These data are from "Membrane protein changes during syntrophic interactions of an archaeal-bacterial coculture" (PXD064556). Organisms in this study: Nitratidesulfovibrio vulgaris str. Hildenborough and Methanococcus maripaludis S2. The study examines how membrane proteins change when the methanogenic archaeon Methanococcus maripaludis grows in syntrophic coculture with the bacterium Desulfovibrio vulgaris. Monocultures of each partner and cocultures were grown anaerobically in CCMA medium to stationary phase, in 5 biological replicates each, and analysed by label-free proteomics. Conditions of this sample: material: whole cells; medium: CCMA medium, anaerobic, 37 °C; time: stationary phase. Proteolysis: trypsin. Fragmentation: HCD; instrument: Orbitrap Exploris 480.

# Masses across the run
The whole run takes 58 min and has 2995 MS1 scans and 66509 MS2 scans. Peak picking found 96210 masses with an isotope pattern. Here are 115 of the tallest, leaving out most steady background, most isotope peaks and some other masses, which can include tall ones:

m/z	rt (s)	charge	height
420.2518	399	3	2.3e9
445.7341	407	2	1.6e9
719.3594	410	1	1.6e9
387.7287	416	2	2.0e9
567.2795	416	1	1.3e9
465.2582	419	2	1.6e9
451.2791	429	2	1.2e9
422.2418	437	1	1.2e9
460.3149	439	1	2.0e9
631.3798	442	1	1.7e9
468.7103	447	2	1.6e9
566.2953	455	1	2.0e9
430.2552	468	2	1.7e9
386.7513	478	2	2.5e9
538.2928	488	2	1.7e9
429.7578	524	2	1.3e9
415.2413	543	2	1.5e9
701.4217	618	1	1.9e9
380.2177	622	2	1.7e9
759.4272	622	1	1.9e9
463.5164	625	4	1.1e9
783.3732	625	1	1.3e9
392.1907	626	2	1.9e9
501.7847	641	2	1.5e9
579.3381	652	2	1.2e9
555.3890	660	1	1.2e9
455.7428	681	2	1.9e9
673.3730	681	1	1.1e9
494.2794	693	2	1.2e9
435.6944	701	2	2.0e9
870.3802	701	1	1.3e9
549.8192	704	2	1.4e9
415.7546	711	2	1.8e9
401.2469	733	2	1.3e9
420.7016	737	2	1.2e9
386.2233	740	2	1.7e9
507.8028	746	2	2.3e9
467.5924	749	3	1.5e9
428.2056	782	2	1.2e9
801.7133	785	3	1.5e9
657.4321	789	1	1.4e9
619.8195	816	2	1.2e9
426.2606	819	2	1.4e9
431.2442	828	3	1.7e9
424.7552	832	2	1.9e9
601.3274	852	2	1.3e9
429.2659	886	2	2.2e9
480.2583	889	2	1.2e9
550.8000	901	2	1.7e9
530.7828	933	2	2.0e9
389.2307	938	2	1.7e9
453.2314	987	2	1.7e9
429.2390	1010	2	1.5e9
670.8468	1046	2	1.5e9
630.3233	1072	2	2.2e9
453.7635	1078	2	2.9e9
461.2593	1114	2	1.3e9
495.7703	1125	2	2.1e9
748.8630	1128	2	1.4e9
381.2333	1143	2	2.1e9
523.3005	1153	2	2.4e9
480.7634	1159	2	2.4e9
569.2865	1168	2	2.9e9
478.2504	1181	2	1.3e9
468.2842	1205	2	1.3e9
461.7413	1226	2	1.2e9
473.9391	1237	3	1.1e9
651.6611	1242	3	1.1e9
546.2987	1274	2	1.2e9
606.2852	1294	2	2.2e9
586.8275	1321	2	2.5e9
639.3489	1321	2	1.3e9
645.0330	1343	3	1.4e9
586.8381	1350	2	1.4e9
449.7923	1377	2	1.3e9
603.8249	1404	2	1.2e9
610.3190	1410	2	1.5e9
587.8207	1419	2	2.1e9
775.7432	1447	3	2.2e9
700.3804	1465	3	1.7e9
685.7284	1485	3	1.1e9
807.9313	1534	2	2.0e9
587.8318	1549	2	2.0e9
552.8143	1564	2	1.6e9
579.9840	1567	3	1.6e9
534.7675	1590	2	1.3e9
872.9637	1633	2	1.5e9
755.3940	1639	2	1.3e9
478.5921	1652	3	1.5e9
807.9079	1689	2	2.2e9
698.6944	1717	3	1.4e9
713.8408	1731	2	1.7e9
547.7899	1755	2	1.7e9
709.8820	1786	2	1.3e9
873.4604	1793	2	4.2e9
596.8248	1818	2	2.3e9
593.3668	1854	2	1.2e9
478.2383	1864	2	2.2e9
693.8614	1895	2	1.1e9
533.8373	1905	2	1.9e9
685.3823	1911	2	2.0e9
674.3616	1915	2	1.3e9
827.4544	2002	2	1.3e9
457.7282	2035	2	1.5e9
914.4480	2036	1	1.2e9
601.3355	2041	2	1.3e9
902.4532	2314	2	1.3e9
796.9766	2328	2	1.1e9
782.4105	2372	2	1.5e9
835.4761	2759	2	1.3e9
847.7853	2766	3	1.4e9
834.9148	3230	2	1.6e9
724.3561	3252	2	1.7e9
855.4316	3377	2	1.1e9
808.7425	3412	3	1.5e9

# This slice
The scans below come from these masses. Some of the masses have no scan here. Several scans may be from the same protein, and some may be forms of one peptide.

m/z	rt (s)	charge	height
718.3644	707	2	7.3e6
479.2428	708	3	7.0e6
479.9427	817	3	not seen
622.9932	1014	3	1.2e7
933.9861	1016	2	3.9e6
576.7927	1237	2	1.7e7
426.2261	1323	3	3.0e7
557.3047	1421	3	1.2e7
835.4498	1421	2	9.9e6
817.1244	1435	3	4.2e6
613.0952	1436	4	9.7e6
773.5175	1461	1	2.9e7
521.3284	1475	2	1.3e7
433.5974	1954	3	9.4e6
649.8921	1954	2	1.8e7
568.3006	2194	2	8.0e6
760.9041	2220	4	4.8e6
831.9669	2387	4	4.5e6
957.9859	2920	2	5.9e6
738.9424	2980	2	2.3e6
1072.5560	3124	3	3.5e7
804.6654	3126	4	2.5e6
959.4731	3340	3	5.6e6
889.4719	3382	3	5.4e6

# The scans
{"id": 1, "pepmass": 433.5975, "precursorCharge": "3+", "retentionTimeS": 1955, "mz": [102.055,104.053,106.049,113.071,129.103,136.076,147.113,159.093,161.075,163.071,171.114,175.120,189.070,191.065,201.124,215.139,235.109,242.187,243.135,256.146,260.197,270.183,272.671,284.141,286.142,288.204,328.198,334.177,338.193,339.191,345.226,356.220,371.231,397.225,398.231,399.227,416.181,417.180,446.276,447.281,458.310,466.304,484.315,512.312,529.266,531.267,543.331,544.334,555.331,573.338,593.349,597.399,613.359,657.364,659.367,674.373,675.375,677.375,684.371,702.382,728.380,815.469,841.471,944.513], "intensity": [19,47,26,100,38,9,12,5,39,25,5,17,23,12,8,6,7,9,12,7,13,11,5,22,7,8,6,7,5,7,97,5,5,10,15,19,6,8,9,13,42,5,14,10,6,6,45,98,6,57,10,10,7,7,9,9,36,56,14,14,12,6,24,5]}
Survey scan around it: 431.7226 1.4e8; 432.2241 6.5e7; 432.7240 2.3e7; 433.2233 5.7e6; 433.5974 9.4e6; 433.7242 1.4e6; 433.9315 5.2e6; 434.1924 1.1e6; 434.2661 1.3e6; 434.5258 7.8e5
Assignment: IKLELEDLGLR - 99%
From: GTP pyrophosphokinase (relA, Q72AB4, Nitratidesulfovibrio vulgaris)
Annotated peaks: y_3 345.226, y_5 573.338, y_4 458.310, b_7 841.471, imm E 102.055, internal DLGL 399.227, y_1 175.120, y_6 702.382, b_4 484.315, y_6-H2O 684.371, y_10 2+ 593.349, b_5 597.399, b_2 242.187, y_2 288.204, internal DLG 286.142, y_3-NH3 328.198, y_7 815.469, y_5-H2O 555.331, y_8 944.513, internal KLE 371.231, internal LEL 356.220, b_4-H2O 466.304

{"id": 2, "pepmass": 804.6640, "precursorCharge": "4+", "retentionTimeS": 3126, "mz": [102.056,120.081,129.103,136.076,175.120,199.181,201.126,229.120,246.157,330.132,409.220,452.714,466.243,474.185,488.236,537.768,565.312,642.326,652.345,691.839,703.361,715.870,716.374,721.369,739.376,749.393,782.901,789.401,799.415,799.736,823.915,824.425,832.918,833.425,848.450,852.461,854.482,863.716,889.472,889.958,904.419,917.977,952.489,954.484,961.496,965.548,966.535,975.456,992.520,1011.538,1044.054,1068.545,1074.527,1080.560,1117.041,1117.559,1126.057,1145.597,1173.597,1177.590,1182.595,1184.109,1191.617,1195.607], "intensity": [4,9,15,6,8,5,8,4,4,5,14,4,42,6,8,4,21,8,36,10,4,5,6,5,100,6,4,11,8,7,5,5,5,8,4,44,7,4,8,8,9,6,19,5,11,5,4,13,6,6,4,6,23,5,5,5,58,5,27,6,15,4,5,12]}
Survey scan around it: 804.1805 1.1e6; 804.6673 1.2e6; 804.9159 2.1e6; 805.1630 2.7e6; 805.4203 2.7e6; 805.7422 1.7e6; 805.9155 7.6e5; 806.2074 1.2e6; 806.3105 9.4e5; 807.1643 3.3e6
Assignment: AIREGDFDAVVKEFSLGSVDDLLSSVGYAR - 99%
From: GTP pyrophosphokinase (relA, Q72AB4, Nitratidesulfovibrio vulgaris)
Annotated peaks: y_7 739.376, b_21 2+ 1126.057, y_8 852.461, y_4 466.243, y_6 652.345, b_11 1173.597, b_10 1074.527, y_5 565.312, b_18-H2O 2+ 952.489, b_22 2+ 1182.595, y_3 409.220, b_9 975.456, y_11 1195.607, b_18 2+ 961.496, b_7 789.401, imm F 120.081, b_8 904.419, y_1 175.120, b_6 642.326, b_16 2+ 889.472, b_15 2+ isotope 833.425, internal SL 201.126, b_9 2+ 488.236, b_17 2+ 917.977, b_20 2+ 1068.545, imm Y 136.076, y_11-H2O 1177.590, b_13 2+ isotope 716.374, b_15 2+ 832.918, b_21-H2O 2+ 1117.041, internal VDD 330.132, y_10 1080.560, y_7-H2O 721.369, b_13 2+ 715.870, a_11 1145.597, y_9 965.548, b_15-H2O 2+ 823.915, y_2 246.157, b_10 2+ 537.768, imm E 102.056, internal DL 229.120, b_8 2+ 452.714

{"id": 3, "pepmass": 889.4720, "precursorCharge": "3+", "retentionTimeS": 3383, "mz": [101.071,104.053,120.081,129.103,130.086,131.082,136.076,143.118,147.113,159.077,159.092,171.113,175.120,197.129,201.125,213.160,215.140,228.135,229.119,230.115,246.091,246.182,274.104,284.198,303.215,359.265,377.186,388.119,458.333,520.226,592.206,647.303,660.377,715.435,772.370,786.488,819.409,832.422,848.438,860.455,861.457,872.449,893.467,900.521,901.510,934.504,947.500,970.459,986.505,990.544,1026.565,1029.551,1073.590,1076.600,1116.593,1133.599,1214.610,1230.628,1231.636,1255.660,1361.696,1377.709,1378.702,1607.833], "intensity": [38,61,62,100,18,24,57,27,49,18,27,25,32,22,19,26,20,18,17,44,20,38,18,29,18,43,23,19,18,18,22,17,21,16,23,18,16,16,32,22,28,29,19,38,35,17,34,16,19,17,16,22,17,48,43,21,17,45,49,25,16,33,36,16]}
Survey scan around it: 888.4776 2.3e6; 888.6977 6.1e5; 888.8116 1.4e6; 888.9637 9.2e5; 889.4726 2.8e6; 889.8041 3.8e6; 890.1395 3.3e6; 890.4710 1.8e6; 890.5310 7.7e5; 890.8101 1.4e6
Assignment: GVMNYVLAVITQFNSENAQEVIVK - 99%
From: DNA/RNA-binding protein Alba (albA, P60850, Methanococcus maripaludis)
Annotated peaks: a_2 129.103, imm F 120.081, imm M 104.053, imm Y 136.076, y_11 isotope 1231.636, y_1 147.113, y_11 1230.628, internal TQ 230.115, y_3 359.265, y_10 1116.593, y_2 246.182, imm Q 101.071, y_8 900.521, y_12 isotope 1378.702, b_9 947.500, y_12 1377.709, b_8 848.438, internal VLA 284.198, internal AV-CO 143.118, internal VL 213.160, internal AV 171.113, y_22 2+ 1255.660, internal IT-H2O 197.129, y_15 2+ 860.455, y_9 1029.551, internal MN 246.091, internal IT 215.140, internal EV-CO 201.125, y_1-NH3 130.086, y_4 458.333, internal EV 229.119, y_6 715.435

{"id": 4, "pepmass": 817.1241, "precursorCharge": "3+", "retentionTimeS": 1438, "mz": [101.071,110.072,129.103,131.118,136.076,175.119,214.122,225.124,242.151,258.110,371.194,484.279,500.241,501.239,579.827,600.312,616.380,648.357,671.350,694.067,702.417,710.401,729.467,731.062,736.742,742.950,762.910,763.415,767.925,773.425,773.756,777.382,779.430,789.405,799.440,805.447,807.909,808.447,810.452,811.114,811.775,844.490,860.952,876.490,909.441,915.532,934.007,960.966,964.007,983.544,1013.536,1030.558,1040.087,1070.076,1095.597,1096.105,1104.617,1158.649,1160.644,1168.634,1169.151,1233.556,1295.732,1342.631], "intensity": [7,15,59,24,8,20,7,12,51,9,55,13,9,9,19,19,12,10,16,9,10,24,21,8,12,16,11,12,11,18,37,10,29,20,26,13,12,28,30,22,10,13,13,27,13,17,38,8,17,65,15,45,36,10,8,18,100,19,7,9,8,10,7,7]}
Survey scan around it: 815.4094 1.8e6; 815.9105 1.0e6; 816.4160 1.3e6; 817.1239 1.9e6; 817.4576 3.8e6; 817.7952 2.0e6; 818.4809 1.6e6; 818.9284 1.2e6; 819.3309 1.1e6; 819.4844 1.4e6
Assignment: IQEIVDKVAASHKDADISLIQR - 99%
From: GTP pyrophosphokinase (relA, Q72AB4, Nitratidesulfovibrio vulgaris)
Annotated peaks: y_20 2+ 1104.617, y_18 2+ 983.544, b_3 371.194, b_2 242.151, y_9 1030.558, y_17 2+ 934.007, y_19 2+ 1040.087, y_21 3+ 779.430, b_7-H2O 808.447, y_16 2+ 876.490, b_13 2+ 710.401, precursor-H2O 3+ 811.114, y_6 729.467, y_1 175.119, y_10 2+ 579.827, y_10 1158.649, y_20-NH3 2+ 1096.105, y_8 915.532, y_9-NH3 1013.536, imm H 110.072, y_7 844.490, b_4 484.279, b_16 2+ 860.952, b_2-NH3 225.124, y_20 3+ 736.742, y_5 616.380, y_14 2+ isotope 763.415, y_14 2+ 762.910, b_14 2+ 767.925, y_11 2+ 648.357, y_21 2+ 1168.634, internal QE 258.110, y_20-H2O 2+ 1095.597, imm Q 101.071, y_11 1295.732

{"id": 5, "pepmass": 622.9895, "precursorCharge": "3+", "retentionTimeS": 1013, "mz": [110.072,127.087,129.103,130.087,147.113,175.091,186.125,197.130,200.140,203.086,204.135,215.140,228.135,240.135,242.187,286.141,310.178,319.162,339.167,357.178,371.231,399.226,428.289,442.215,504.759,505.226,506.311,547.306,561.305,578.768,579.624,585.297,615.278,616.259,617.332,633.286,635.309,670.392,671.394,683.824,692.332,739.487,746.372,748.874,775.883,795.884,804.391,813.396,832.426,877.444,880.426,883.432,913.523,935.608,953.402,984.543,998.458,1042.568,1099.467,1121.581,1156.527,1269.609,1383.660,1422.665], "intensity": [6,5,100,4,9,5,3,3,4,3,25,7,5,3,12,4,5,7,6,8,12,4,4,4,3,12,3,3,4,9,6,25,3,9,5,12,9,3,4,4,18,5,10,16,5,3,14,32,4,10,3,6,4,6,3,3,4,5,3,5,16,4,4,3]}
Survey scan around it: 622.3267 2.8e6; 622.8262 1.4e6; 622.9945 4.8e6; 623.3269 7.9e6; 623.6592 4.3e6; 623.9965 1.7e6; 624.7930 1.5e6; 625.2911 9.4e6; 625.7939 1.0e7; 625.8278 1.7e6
Assignment: IKEINLGTDHIQGEDGK - 90%
From: DNA/RNA-binding protein Alba (albA, P60850, Methanococcus maripaludis)
Annotated peaks: y_1-H2O 129.103, y_15 2+ 813.396, y_2 204.135, y_16 3+ 585.297, y_13 2+ 692.332, y_14 2+ 748.874, y_11 1156.527, y_15-H2O 2+ 804.391, b_3 371.231, b_2 242.187, y_5 505.226, y_6 633.286, y_16 2+ 877.444, y_7 746.372, y_11 2+ 578.768, y_1 147.113, y_12 2+ 635.309, y_6-NH3 616.259, internal EIN 357.178, y_3 319.162, imm H 110.072, internal EIN-H2O 339.167, y_8 883.432, internal IN 228.135, internal IN-CO 200.140, y_12 1269.609, y_13-NH3 2+ 683.824, b_10 2+ 561.305, y_8 2+ 442.215, y_9 998.458, y_1-NH3 130.087, b_15 2+ 832.426, y_13 1383.660, y_6-H2O 615.278, b_9 984.543, y_2-H2O 186.125

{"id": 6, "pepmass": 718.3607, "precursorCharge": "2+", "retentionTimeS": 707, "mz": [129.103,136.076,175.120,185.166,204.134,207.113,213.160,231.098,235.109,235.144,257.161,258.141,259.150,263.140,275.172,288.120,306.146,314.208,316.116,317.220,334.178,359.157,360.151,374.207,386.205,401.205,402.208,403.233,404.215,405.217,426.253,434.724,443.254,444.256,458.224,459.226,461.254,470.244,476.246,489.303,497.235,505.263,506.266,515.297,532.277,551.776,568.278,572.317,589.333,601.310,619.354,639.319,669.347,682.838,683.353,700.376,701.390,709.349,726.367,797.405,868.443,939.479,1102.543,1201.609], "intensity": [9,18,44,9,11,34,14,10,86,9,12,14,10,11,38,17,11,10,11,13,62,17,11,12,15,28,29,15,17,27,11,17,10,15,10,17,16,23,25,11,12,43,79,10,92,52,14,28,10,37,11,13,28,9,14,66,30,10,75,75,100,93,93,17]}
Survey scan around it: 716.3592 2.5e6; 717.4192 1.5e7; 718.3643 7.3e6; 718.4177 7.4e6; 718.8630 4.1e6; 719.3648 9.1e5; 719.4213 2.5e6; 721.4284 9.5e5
Assignment: AYVYAAAGHAGQTR - 99%
From: GTP pyrophosphokinase (relA, Q72AB4, Nitratidesulfovibrio vulgaris)
Annotated peaks: y_9 868.443, y_10 939.479, y_11 1102.543, b_2 235.109, y_8 797.405, y_7 726.367, b_3 334.178, y_11 2+ 551.776, y_1 175.120, y_12 2+ 601.310, a_2 207.113, y_6 669.347, internal VYAA 405.217, y_10 2+ 470.244, imm Y 136.076, y_9 2+ 434.724, y_12 1201.609, b_5 568.278, b_6 639.319, internal YAA 306.146, internal YV 263.140, precursor-H2O 2+ 709.349, y_13 2+ 682.838, internal YV-CO 235.144

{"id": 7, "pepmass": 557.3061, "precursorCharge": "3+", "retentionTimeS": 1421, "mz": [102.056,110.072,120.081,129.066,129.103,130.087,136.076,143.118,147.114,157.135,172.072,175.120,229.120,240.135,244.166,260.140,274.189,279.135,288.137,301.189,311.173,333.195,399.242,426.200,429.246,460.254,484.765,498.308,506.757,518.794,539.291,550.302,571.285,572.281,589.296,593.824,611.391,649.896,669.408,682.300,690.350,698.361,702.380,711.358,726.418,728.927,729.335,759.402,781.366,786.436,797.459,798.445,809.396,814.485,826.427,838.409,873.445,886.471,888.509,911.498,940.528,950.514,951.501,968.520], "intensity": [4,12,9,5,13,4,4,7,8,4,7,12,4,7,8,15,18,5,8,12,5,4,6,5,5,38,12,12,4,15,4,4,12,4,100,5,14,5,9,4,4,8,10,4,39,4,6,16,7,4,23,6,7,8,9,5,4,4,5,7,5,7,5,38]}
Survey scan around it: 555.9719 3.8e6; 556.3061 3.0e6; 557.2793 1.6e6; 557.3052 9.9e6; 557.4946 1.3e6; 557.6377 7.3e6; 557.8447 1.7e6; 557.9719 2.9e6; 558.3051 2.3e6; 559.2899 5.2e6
Assignment: IREVLDANGIEGEVR - 99%
From: GTP pyrophosphokinase (relA, Q72AB4, Nitratidesulfovibrio vulgaris)
Annotated peaks: y_5 589.296, b_6 726.418, y_4 460.254, b_9 968.520, b_7 797.459, y_2 274.189, y_7 759.402, b_5 611.391, b_4 498.308, y_1 175.120, y_5-H2O 571.285, b_9 2+ 484.765, y_6 702.380, internal NG 172.072, b_8 911.498, b_9-H2O 950.514, a_9 940.528, b_9-NH3 951.501, imm E 102.056, b_13-NH3 2+ 690.350, y_8 873.445, internal EV 229.120

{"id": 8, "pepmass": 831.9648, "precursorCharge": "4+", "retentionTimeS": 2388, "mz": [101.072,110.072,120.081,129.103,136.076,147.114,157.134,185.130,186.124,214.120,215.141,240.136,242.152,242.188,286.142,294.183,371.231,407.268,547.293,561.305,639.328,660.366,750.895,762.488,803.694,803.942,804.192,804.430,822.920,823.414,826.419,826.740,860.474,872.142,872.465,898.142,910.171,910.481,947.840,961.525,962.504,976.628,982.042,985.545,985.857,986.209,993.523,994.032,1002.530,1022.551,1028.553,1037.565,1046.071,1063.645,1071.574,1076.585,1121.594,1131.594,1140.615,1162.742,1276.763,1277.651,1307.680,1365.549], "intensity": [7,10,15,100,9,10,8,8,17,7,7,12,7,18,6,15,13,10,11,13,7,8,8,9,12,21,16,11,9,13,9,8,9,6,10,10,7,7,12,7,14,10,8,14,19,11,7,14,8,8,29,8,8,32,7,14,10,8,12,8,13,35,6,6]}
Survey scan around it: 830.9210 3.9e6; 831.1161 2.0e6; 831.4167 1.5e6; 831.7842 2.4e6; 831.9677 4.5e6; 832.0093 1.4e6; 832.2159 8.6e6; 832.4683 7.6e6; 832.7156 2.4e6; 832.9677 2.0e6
Compared with scan 5, this peptide measures about 1457.88 Da heavier. The peaks in common include scan 5's b_2, b_3, b_10 2+ and y_1.
Assignment: IKEINLGTDHIQGEDGKSINVSTIEIILFK - 90%
From: DNA/RNA-binding protein Alba (albA, P60850, Methanococcus maripaludis)
Annotated peaks: y_1-H2O 129.103, y_9 1063.645, y_28 3+ 1028.553, y_29 4+ isotope 803.942, b_2 242.188, y_29 4+ 2nd isotope 804.192, y_2 294.183, imm F 120.081, y_27 3+ 985.545, b_3 371.231, b_15-H2O 2+ 823.414, b_10 2+ 561.305, y_11 1276.763, y_26 3+ 947.840, y_29 4+ 803.694, y_1 147.114, y_8 976.628, b_10 1121.594, imm H 110.072, b_25 3+ 898.142, y_3 407.268, y_6 762.488, y_18 2+ 982.042, y_19-NH3 2+ 1037.565, y_19 2+ 1046.071, b_21 2+ 1131.594, imm Q 101.072, y_24 3+ 872.142, y_24 2+ 1307.680

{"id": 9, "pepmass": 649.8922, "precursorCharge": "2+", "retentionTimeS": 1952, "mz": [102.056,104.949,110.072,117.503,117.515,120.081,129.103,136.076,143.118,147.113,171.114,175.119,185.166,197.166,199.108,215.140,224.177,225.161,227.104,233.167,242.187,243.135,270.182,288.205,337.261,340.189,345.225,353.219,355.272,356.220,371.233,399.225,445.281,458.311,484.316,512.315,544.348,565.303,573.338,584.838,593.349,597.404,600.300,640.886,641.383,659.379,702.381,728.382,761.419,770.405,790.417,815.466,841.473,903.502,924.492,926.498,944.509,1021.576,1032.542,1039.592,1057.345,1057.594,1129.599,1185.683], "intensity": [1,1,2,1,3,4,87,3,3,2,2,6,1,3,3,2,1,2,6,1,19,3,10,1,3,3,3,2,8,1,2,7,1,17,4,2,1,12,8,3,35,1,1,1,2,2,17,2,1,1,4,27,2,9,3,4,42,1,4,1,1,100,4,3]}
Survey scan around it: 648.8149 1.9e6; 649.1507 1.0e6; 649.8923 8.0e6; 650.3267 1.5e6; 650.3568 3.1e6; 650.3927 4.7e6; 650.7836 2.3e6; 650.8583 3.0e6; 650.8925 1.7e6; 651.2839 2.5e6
Same neutral mass as scan 1, at another charge and at about the same time. Recurring here: that scan's y_2, y_3, y_4, y_5, y_6, y_7, y_8 and y_10 2+.
Assignment: IKLELEDLGLR - 99%
From: GTP pyrophosphokinase (relA, Q72AB4, Nitratidesulfovibrio vulgaris)
Annotated peaks: y_9 1057.594, y_8 944.509, y_10 2+ 593.349, y_7 815.466, b_2 242.187, y_4 458.311, y_6 702.381, b_3 355.272, y_5 573.338, internal DLGL 399.225, y_1 175.119, y_8-H2O 926.498, b_4 484.316, b_3-H2O 337.261, y_10 1185.683, internal LE 243.135, y_3 345.225, y_10-NH3 2+ 584.838, internal LE-CO 215.140, b_7 841.473, b_2-NH3 225.161, internal KLE 371.233, precursor-NH3 2+ 641.383, internal KLE-H2O 353.219, y_2 288.205, imm E 102.056, y_9-H2O 1039.592, internal LEL 356.220, b_5 597.404, b_2-H2O 224.177, precursor-H2O 2+ 640.886
Likely interfering peptide: AVPELMDVANIK (2+, m/z 650.36): y_1 147.113, b_2 171.114, y_4 445.281, y_5 544.348, y_6 659.379, y_7 790.417, y_8 903.502, y_9 1032.542, y_10 1129.599

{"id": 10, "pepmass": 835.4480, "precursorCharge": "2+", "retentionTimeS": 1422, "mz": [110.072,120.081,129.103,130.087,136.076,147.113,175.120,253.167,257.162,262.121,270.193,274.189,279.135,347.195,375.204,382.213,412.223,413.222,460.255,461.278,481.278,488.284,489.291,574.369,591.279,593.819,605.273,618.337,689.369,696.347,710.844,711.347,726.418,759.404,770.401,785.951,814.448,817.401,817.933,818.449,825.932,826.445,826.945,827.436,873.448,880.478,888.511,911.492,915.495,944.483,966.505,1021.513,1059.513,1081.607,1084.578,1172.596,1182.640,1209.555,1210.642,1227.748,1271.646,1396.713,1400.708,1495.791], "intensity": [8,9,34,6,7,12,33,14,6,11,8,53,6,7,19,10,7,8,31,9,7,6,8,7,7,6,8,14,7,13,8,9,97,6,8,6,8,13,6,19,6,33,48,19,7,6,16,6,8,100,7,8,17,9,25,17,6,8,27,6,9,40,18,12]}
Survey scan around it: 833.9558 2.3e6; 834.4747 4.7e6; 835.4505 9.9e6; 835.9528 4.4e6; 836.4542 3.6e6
Same neutral mass as scan 7, in a different charge state and at about the same time. Recurring here: scan 7's b_6, b_8, y_1, y_2, y_4, y_7 and y_8.
Assignment: IREVLDANGIEGEVR - 99%
From: GTP pyrophosphokinase (relA, Q72AB4, Nitratidesulfovibrio vulgaris)
Annotated peaks: y_9 944.483, b_6 726.418, y_2 274.189, precursor-NH3 2+ 826.945, b_13 1396.713, precursor-H2O 2+ 826.445, y_1 175.120, y_4 460.255, b_11 1210.642, y_13 1400.708, y_10 1059.513, y_11 1172.596, b_2-NH3 253.167, b_14 1495.791, b_3-NH3 382.213, b_10 1081.607, b_2 270.193, y_14-NH3 2+ 770.401, y_8 873.448, b_4-NH3 481.278, b_8 911.492, y_7 759.404, y_2-NH3 257.162

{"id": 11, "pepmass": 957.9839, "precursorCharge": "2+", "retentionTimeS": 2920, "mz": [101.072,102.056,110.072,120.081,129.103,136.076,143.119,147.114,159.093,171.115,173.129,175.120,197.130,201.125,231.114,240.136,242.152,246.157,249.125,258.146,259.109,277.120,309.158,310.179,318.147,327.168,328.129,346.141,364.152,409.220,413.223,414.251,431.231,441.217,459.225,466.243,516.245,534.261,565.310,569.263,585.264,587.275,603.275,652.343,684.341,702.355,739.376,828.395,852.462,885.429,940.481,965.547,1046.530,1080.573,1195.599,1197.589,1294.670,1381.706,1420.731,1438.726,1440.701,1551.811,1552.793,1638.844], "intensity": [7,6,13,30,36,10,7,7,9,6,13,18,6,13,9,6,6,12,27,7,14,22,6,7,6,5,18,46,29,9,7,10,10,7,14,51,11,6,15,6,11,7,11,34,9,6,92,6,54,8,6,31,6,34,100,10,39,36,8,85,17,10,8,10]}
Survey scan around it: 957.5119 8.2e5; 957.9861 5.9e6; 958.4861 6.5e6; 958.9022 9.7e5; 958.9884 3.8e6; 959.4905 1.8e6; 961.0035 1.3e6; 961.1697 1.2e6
Against scan 2, the neutral mass is about 1300.67 Da lighter. Shared peaks include that scan's y_4, y_5, y_6, y_7, y_8, y_9, y_10 and y_11.
Assignment: EFSLGSVDDLLSSVGYAR - 99%
From: GTP pyrophosphokinase (relA, Q72AB4, Nitratidesulfovibrio vulgaris)
Annotated peaks: y_11 1195.599, y_7 739.376, y_14 1438.726, y_8 852.462, y_4 466.243, b_3-H2O 346.141, y_12 1294.670, y_13 1381.706, y_6 652.343, y_10 1080.573, y_9 965.547, imm F 120.081, b_3 364.152, a_2 249.125, b_2 277.120, y_1 175.120, y_5 565.310, b_4-H2O 459.225, b_2-H2O 259.109, internal SL 201.125, internal SL-CO 173.129, y_2 246.157, b_5-H2O 516.245, b_6-H2O 603.275, imm Y 136.076, y_15 1551.811, y_16 1638.844, y_3 409.220, internal SLG 258.146, internal LG-CO 143.119, internal SLG-H2O 240.136, a_1 102.056, b_7-H2O 702.355, internal LG 171.115, b_5 534.261

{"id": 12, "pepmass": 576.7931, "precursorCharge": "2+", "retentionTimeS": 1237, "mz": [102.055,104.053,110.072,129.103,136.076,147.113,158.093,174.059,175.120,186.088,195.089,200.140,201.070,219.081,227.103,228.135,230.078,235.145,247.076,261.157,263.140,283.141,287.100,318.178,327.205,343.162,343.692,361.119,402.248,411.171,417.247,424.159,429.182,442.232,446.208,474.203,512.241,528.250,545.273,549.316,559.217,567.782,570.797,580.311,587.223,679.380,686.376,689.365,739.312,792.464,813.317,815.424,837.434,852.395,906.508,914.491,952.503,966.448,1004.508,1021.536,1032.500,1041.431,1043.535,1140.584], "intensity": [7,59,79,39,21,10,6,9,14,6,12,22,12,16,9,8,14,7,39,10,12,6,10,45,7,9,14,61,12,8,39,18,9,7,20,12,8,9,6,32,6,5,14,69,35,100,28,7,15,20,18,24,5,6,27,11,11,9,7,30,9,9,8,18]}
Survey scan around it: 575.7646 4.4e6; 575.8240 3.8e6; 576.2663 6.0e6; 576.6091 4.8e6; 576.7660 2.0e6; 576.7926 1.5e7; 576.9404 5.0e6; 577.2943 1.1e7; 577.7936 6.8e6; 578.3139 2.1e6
Assignment: MDNIVYVGNK - 99%
From: DNA/RNA-binding protein Alba (albA, P60850, Methanococcus maripaludis)
Annotated peaks: y_6 679.380, y_5 580.311, b_3 361.119, imm M 104.053, y_3 318.178, b_2 247.076, y_4 417.247, y_1-H2O 129.103, y_9 1021.536, y_8 906.508, internal NI-CO 200.140, imm Y 136.076, y_7 792.464, a_4 446.208, a_2 219.081, internal DN 230.078, internal VY 263.140, b_4 474.203, y_2 261.157, y_1 147.113, internal DNI 343.162, internal NI 228.135, internal DNIV 442.232, internal VY-CO 235.145, internal NIV 327.205, y_9-NH3 1004.508, precursor-H2O 2+ 567.782
Likely interfering peptide: HGNDYPEVEHFVQR (3+, m/z 576.27): y_1 175.120, b_2 195.089, y_3 402.248, b_4 424.159, y_4 549.316, b_5 587.223, y_5 686.376, b_7 813.317, y_6 815.424, y_7 914.491, b_9 1041.431, y_8 1043.535, y_9 1140.584

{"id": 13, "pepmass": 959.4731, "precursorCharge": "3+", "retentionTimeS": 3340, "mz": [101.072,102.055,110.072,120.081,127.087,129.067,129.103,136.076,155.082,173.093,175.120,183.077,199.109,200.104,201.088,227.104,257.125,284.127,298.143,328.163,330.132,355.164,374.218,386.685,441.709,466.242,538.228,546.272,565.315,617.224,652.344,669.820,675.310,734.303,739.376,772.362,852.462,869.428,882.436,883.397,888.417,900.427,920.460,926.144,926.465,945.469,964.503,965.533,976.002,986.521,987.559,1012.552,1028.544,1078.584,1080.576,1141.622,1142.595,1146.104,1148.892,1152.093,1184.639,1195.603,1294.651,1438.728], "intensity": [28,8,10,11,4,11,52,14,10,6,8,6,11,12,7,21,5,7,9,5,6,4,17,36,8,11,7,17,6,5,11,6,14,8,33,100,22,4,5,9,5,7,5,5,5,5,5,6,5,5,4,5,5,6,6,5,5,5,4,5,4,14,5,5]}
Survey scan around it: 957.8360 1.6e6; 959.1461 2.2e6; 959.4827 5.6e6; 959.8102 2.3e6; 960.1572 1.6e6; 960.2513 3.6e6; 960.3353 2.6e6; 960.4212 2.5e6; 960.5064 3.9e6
Assignment: EGDFDAVVKEFSLGSVDDLLSSVGYAR picked at isotope +1 - 90%
From: GTP pyrophosphokinase (relA, Q72AB4, Nitratidesulfovibrio vulgaris)
Annotated peaks: y_7 739.376, y_8 852.462, y_11 1195.603, imm Y 136.076, y_4 466.242, imm F 120.081, y_6 652.344, y_1 175.120, b_7 734.303, a_1 102.055, internal VDD 330.132, y_10 1080.576, y_5 565.315, y_14 1438.728, b_6-H2O 617.224

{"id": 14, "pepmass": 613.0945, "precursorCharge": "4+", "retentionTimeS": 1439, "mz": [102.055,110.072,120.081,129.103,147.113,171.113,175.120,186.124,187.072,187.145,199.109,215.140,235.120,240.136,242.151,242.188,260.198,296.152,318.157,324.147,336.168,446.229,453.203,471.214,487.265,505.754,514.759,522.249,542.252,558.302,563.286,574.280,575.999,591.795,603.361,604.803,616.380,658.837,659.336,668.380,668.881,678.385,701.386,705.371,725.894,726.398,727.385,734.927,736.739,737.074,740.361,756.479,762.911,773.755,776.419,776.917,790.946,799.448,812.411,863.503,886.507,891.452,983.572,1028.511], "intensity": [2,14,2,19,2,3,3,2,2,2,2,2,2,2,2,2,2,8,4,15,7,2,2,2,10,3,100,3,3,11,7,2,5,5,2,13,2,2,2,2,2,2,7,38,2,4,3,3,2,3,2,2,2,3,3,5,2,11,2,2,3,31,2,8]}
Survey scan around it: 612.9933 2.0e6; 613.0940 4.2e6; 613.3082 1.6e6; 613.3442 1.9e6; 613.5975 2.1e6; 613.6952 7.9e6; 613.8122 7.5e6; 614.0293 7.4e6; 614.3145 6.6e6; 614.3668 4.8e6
The same neutral mass as scan 4, at another charge and at about the same time. Recurring here: that scan's b_2, y_1, y_5, y_14 2+ and y_20 3+.
Assignment: IQEIVDKVAASHKDADISLIQR - 60%; something unlisted - 40%
From: GTP pyrophosphokinase (relA, Q72AB4, Nitratidesulfovibrio vulgaris), if the peptide is right
Annotated peaks: imm H 110.072, y_20 3+ isotope 737.074, y_1 175.120, imm E 102.055, y_5 616.380, b_2 242.151, y_20 3+ 736.739, y_14 2+ 762.911

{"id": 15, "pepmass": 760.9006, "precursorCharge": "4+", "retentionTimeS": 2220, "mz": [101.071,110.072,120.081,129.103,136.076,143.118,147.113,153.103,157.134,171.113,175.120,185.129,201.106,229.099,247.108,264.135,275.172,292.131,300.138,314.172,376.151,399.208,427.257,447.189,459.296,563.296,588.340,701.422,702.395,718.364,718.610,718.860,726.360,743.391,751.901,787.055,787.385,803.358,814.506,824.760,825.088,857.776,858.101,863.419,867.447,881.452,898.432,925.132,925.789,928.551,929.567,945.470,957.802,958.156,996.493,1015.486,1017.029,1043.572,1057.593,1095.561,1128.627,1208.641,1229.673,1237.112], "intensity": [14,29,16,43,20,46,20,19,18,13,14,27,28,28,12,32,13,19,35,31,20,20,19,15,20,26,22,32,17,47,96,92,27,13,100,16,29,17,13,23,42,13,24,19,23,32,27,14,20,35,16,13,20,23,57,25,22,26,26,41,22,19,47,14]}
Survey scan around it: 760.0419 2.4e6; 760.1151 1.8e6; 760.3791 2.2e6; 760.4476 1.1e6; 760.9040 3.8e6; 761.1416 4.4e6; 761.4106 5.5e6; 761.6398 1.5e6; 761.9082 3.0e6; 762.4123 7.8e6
Assignment: VAASHKDADISLIQRAYVYAAAGHAGQTR - 90%
From: GTP pyrophosphokinase (relA, Q72AB4, Nitratidesulfovibrio vulgaris)
Annotated peaks: y_14 2+ 718.364, a_2 143.118, b_11 1095.561, imm H 110.072, y_7 726.360, y_19 2+ 1017.029, y_8 2+ 399.208, imm Y 136.076, b_2-H2O 153.103, b_12 1208.641, imm Q 101.071, y_1 175.120, b_2 171.113

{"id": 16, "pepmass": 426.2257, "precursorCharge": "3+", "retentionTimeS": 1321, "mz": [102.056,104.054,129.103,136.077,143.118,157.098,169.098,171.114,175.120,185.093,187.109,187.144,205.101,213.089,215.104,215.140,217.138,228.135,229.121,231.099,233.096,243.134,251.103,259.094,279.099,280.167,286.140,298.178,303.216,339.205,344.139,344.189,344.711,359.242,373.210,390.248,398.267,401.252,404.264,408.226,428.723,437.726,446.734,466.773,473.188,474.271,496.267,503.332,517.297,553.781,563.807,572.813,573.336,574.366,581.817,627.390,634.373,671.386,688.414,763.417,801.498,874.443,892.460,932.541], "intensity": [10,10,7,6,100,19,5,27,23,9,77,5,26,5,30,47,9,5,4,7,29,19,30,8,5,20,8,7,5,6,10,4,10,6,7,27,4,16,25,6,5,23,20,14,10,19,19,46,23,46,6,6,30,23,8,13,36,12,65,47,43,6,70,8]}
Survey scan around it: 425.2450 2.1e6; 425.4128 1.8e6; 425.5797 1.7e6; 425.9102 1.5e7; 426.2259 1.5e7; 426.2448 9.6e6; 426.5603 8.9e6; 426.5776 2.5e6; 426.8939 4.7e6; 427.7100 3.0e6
Assignment: AVDVEEMVTKR - 99%
From: DNA/RNA-binding protein Alba (albA, P60850, Methanococcus maripaludis)
Annotated peaks: a_2 143.118, internal VD-CO 187.109, y_7 892.460, y_6 763.417, y_9 2+ 553.781, y_4 503.332, y_5 634.373, internal VD 215.104, b_2 171.114, y_3 404.264, y_7-H2O 2+ 437.726, y_1 175.120, y_7 2+ 446.734, y_8 2+ 496.267, internal DVEE 473.188, imm M 104.054, imm E 102.056, internal EE 259.094, b_3 286.140, y_6-H2O 2+ 373.210, internal EE-CO 231.099, y_7-H2O 874.443, y_2 303.216, internal VE 229.121
Likely interfering peptide: LETMINAISKR (3+, m/z 425.91): b_2 243.134, y_3 390.248, y_5 574.366, y_6 688.414, y_7 801.498, y_8 932.541

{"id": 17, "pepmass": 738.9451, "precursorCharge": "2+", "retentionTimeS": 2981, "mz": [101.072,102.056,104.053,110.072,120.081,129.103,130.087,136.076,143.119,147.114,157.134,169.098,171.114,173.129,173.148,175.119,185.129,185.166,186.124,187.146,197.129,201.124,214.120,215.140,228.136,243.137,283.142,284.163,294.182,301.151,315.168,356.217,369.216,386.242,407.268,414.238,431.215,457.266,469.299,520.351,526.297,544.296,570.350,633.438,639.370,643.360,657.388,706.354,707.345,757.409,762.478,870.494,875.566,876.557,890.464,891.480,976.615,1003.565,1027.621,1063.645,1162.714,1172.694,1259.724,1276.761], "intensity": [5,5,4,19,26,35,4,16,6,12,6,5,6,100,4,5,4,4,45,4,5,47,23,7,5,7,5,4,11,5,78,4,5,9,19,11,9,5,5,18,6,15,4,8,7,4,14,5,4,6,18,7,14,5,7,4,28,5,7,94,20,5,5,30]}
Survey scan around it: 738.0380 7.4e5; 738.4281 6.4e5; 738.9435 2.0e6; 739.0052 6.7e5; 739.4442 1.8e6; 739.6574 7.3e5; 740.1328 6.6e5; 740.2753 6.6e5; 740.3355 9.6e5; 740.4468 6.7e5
Against scan 8, this peptide measures about 1847.95 Da lighter. Shared peaks include that scan's y_1, y_2, y_3, y_6, y_8, y_9 and y_11.
Assignment: SINVSTIEIILFK - 99%
From: DNA/RNA-binding protein Alba (albA, P60850, Methanococcus maripaludis)
Annotated peaks: a_2 173.129, y_9 1063.645, b_3 315.168, b_2 201.124, internal NV-CO 186.124, y_1-H2O 129.103, y_11 1276.761, y_8 976.615, imm F 120.081, internal NV 214.120, y_10 1162.714, y_3 407.268, y_6 762.478, y_4 520.351, y_7 875.566, y_1 147.114, y_2 294.182, b_4 414.238, internal STIE 431.215, a_4 386.242, y_5 633.438, internal TI 215.140, internal IE 243.137, imm E 102.056, internal NVS 301.151, internal TI-H2O 197.129, internal IN 228.136, internal TIEI 457.266, internal NVS-H2O 283.142, y_11-NH3 1259.724, y_1-NH3 130.087, internal IEI 356.217, internal TI-CO 187.146

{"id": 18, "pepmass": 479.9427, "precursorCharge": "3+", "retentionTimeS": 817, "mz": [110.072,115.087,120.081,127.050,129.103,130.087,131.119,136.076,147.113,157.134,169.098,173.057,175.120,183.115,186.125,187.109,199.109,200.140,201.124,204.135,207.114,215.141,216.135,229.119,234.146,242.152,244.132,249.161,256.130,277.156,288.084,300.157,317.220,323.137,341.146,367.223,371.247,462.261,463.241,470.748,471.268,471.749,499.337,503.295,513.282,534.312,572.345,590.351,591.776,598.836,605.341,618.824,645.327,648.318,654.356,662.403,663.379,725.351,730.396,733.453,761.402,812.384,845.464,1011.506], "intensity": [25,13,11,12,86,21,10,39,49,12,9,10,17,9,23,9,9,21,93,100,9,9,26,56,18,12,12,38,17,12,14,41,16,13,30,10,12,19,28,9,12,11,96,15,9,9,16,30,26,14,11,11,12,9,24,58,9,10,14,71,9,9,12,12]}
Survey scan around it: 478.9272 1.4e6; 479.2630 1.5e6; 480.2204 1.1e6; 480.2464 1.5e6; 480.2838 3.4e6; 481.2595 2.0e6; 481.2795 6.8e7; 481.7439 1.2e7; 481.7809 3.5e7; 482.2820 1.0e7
Assignment: IQEIVDKVAASHK - 65%; SIEKSKVYWAVK - 10%; something unlisted - 25%
More than one sequence is compatible with the scan.
From: GTP pyrophosphokinase (relA, Q72AB4, Nitratidesulfovibrio vulgaris), if the peptide is right
Annotated peaks for the leading candidate: y_1-H2O 129.103, y_1 147.113, imm H 110.072, y_12-NH3 2+ 654.356, y_1-NH3 130.087, y_11 2+ 598.836, b_2 242.152, y_5 513.282, b_10 2+ 534.312

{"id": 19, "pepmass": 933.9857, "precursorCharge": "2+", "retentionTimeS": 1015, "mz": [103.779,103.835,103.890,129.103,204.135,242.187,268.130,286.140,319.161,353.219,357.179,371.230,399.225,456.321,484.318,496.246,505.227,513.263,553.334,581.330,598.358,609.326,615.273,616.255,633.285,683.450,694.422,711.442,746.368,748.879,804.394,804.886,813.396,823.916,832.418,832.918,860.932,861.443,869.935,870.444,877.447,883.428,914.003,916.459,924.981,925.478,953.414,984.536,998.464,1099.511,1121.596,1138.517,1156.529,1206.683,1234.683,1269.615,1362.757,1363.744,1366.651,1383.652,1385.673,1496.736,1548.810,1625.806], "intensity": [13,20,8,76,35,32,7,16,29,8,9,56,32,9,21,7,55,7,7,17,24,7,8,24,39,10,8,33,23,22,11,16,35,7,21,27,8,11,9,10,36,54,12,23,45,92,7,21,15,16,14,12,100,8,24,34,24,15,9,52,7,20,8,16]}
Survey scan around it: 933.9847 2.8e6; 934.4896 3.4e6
Same neutral mass as scan 5, at another charge and at about the same time. Recurring here: that scan's y_8, y_9, y_11, y_12, y_13, y_14 2+, y_15 2+ and y_16 2+.
Assignment: IKEINLGTDHIQGEDGK - 99%
From: DNA/RNA-binding protein Alba (albA, P60850, Methanococcus maripaludis)
Annotated peaks: y_11 1156.529, precursor-NH3 2+ 925.478, y_1-H2O 129.103, b_3 371.230, y_5 505.227, y_8 883.428, y_13 1383.652, precursor-H2O 2+ 924.981, y_6 633.285, y_16 2+ 877.447, y_2 204.135, y_15 2+ 813.396, y_12 1269.615, b_6 711.442, b_2 242.187, y_3 319.161, b_15 2+ isotope 832.918, b_11 1234.683, y_6-NH3 616.255, b_12 1362.757, b_5 598.358, y_7 746.368, y_14 2+ 748.879, b_15 2+ 832.418, b_9 984.536, b_4 484.318, y_14 1496.736, b_5-NH3 581.330, y_10 1099.511, y_15-NH3 2+ 804.886, y_9 998.464, b_10 1121.596, y_11-H2O 1138.517, y_15-H2O 2+ 804.394, a_6 683.450, internal EIN 357.179, a_4 456.321, b_3-H2O 353.219, b_16 2+ 860.932, b_14 1548.810, a_11 1206.683, y_6-H2O 615.273, b_6-NH3 694.422, b_15-NH3 2+ 823.916, b_11-NH3 2+ 609.326

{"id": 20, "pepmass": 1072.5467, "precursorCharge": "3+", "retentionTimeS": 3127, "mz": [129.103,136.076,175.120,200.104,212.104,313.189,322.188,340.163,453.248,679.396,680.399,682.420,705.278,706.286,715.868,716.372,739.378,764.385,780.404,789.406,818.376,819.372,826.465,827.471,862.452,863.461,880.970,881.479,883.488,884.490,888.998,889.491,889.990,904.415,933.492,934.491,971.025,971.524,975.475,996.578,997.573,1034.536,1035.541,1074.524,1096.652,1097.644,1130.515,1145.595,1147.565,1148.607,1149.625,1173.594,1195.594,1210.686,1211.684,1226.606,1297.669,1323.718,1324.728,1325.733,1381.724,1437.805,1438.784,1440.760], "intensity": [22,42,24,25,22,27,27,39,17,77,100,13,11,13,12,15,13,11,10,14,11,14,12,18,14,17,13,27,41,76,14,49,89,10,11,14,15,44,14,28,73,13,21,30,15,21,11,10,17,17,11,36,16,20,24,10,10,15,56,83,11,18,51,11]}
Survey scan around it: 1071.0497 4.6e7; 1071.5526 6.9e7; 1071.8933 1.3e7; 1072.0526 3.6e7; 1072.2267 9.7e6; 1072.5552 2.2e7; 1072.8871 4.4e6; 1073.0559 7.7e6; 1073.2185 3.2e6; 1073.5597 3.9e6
The same neutral mass as scan 2, in a different charge state and at about the same time. Recurring here: that scan's b_8, b_10, b_11, b_13 2+, y_1, y_7 and y_11.
Assignment: AIREGDFDAVVKEFSLGSVDDLLSSVGYAR - 90%
From: GTP pyrophosphokinase (relA, Q72AB4, Nitratidesulfovibrio vulgaris)
Annotated peaks: imm Y 136.076, b_11 1173.594, b_10 1074.524, y_1 175.120, b_4-NH3 453.248, y_11 1195.594, b_13 2+ isotope 716.372, b_14 2+ 789.406, y_7 739.378, b_13 2+ 715.868, b_8 904.415, b_14-H2O 2+ 780.404, a_11 1145.595
Likely interfering peptide: SDYPNQINNVLGFPFIFR (2+, m/z 1071.05): y_2 322.188, y_5 679.396, y_6 826.465, y_7 883.488, y_11 1323.718

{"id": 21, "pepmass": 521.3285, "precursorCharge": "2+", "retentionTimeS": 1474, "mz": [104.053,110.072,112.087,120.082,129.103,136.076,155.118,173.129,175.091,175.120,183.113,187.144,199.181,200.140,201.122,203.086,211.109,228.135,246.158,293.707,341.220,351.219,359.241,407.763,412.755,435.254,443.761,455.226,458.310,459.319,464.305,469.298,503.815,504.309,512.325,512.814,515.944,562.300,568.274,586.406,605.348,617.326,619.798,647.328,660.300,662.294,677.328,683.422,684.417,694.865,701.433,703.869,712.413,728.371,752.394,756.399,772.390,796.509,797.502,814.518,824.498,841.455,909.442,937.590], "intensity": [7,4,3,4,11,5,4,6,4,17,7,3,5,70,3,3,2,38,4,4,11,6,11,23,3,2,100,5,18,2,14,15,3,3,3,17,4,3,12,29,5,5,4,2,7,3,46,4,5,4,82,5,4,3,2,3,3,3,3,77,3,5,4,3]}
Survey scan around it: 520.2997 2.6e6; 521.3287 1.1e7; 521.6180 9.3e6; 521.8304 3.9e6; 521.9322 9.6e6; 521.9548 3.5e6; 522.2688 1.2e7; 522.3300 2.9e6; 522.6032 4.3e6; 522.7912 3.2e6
Assignment: NLIDKVIAR - 99%
From: GTP pyrophosphokinase (relA, Q72AB4, Nitratidesulfovibrio vulgaris)
Annotated peaks: y_6 701.433, y_7 814.518, a_2 200.140, b_2 228.135, y_5 586.406, y_7 2+ 407.763, y_4 458.310, precursor-NH3 2+ 512.814, y_1 175.120, y_8 2+ 464.305, y_3 359.241, b_3 341.220, y_6 2+ 351.219, y_2 246.158, y_5 2+ 293.707, precursor-H2O 2+ 512.325, y_7-H2O 796.509, imm R-NH3 112.087, b_2-NH3 211.109

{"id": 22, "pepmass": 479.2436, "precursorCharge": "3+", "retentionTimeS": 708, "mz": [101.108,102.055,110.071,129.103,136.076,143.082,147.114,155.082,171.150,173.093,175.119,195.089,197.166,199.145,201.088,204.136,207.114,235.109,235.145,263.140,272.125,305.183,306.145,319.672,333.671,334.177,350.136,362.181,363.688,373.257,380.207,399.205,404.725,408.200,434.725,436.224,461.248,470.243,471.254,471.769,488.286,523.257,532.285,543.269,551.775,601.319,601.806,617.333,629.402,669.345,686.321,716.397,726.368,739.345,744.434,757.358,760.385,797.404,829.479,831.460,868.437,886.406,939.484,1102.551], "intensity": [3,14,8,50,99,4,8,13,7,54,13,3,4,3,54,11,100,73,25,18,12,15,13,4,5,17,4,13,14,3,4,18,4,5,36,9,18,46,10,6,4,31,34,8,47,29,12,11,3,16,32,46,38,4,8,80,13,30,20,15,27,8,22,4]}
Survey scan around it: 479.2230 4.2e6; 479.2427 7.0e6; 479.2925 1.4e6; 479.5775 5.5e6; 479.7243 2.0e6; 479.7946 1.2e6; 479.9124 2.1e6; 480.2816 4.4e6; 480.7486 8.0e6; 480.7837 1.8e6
The same neutral mass as scan 6, in a different charge state and at about the same time. Shared peaks include that scan's y_7, y_8, y_9, y_9 2+, y_10, y_10 2+, y_11 and y_11 2+.
Assignment: AYVYAAAGHAGQTR - 99%
From: GTP pyrophosphokinase (relA, Q72AB4, Nitratidesulfovibrio vulgaris)
Annotated peaks: a_2 207.114, imm Y 136.076, b_2 235.109, y_11 2+ 551.775, y_10 2+ 470.243, y_7 726.368, y_9 2+ 434.725, y_5 532.285, y_8 797.404, y_9 868.437, internal YV-CO 235.145, y_10 939.484, y_4 461.248, y_8 2+ 399.205, internal YV 263.140, b_3 334.177, y_6 669.345, y_7 2+ 363.688, y_1 175.119, internal YAA 306.145, imm H 110.071, y_11 1102.551, internal AA 143.082, internal GH 195.089
Likely interfering peptide: AEAYSMTGK (2+, m/z 479.22): y_1 147.114, b_2 201.088, y_2 204.136, b_3 272.125, y_3 305.183, y_4 436.224, y_5 523.257, y_6 686.321, y_7 757.358, y_8 886.406

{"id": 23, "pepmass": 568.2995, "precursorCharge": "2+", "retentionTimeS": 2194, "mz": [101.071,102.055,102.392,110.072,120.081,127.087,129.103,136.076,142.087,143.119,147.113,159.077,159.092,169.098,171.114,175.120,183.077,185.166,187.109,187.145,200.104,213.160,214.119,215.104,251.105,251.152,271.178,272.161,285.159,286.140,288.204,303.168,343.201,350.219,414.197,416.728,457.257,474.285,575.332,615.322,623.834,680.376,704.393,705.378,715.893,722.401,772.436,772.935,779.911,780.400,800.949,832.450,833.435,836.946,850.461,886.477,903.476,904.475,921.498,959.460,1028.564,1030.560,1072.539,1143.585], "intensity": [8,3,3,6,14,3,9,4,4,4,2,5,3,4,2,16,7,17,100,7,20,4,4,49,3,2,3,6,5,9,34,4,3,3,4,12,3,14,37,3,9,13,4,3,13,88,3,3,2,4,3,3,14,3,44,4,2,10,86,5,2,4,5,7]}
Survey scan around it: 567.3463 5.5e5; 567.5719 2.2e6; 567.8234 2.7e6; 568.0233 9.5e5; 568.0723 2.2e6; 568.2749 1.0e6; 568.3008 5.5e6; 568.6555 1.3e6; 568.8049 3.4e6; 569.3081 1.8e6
Assignment: DVAQFTWLR - 99%
From: GTP pyrophosphokinase (relA, Q72AB4, Nitratidesulfovibrio vulgaris)
Annotated peaks: a_2 187.109, y_5 722.401, y_7 921.498, b_2 215.104, y_6 850.461, y_4 575.332, y_2 288.204, internal AQ 200.104, y_1 175.120, imm F 120.081, y_3 474.285, y_6-NH3 833.435, y_6-H2O 2+ 416.728, y_7-NH3 904.475, b_3 286.140, imm Q 101.071, y_5-H2O 704.393, internal VA-CO 143.119, b_4 414.197, y_6-H2O 832.450, imm W 159.092, y_2-NH3 271.178, y_3-NH3 457.257, y_5-NH3 705.378, internal VA 171.114

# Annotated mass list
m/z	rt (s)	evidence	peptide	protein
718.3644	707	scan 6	AYVYAAAGHAGQTR	relA
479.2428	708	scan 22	AYVYAAAGHAGQTR	relA
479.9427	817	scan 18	IQEIVDKVAASHK (uncertain)	relA, if the peptide is right
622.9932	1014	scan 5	IKEINLGTDHIQGEDGK	albA
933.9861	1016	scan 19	IKEINLGTDHIQGEDGK	albA
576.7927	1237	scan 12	MDNIVYVGNK	albA
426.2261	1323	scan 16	AVDVEEMVTKR	albA
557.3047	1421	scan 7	IREVLDANGIEGEVR	relA
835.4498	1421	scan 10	IREVLDANGIEGEVR	relA
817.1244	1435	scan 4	IQEIVDKVAASHKDADISLIQR	relA
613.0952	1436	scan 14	IQEIVDKVAASHKDADISLIQR (uncertain)	relA, if the peptide is right
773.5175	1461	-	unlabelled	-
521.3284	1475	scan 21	NLIDKVIAR	relA
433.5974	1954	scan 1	IKLELEDLGLR	relA
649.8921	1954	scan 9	IKLELEDLGLR	relA
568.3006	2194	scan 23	DVAQFTWLR	relA
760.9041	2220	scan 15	VAASHKDADISLIQRAYVYAAAGHAGQTR	relA
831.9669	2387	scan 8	IKEINLGTDHIQGEDGKSINVSTIEIILFK	albA
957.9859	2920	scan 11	EFSLGSVDDLLSSVGYAR	relA
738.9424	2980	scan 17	SINVSTIEIILFK	albA
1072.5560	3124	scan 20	AIREGDFDAVVKEFSLGSVDDLLSSVGYAR	relA
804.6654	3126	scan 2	AIREGDFDAVVKEFSLGSVDDLLSSVGYAR	relA
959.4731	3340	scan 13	EGDFDAVVKEFSLGSVDDLLSSVGYAR picked at isotope +1	relA
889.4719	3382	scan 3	GVMNYVLAVITQFNSENAQEVIVK	albA

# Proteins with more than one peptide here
- Scans 1, 2, 4, 6, 7, 9, 10, 11, 13, 15, 20, 21, 22 and 23: 10 peptides of GTP pyrophosphokinase (relA, Q72AB4, Nitratidesulfovibrio vulgaris). These scans cover residues 4-39, 178-188, 211-234, 351-359 and 503-532 of its 717 residues. Scans 14 and 18 may belong here too.
- Scans 3, 5, 8, 12, 16, 17 and 19: 6 peptides of DNA/RNA-binding protein Alba (albA, P60850, Methanococcus maripaludis). These scans cover residues 1-34, 43-53 and 60-89 of its 89 residues.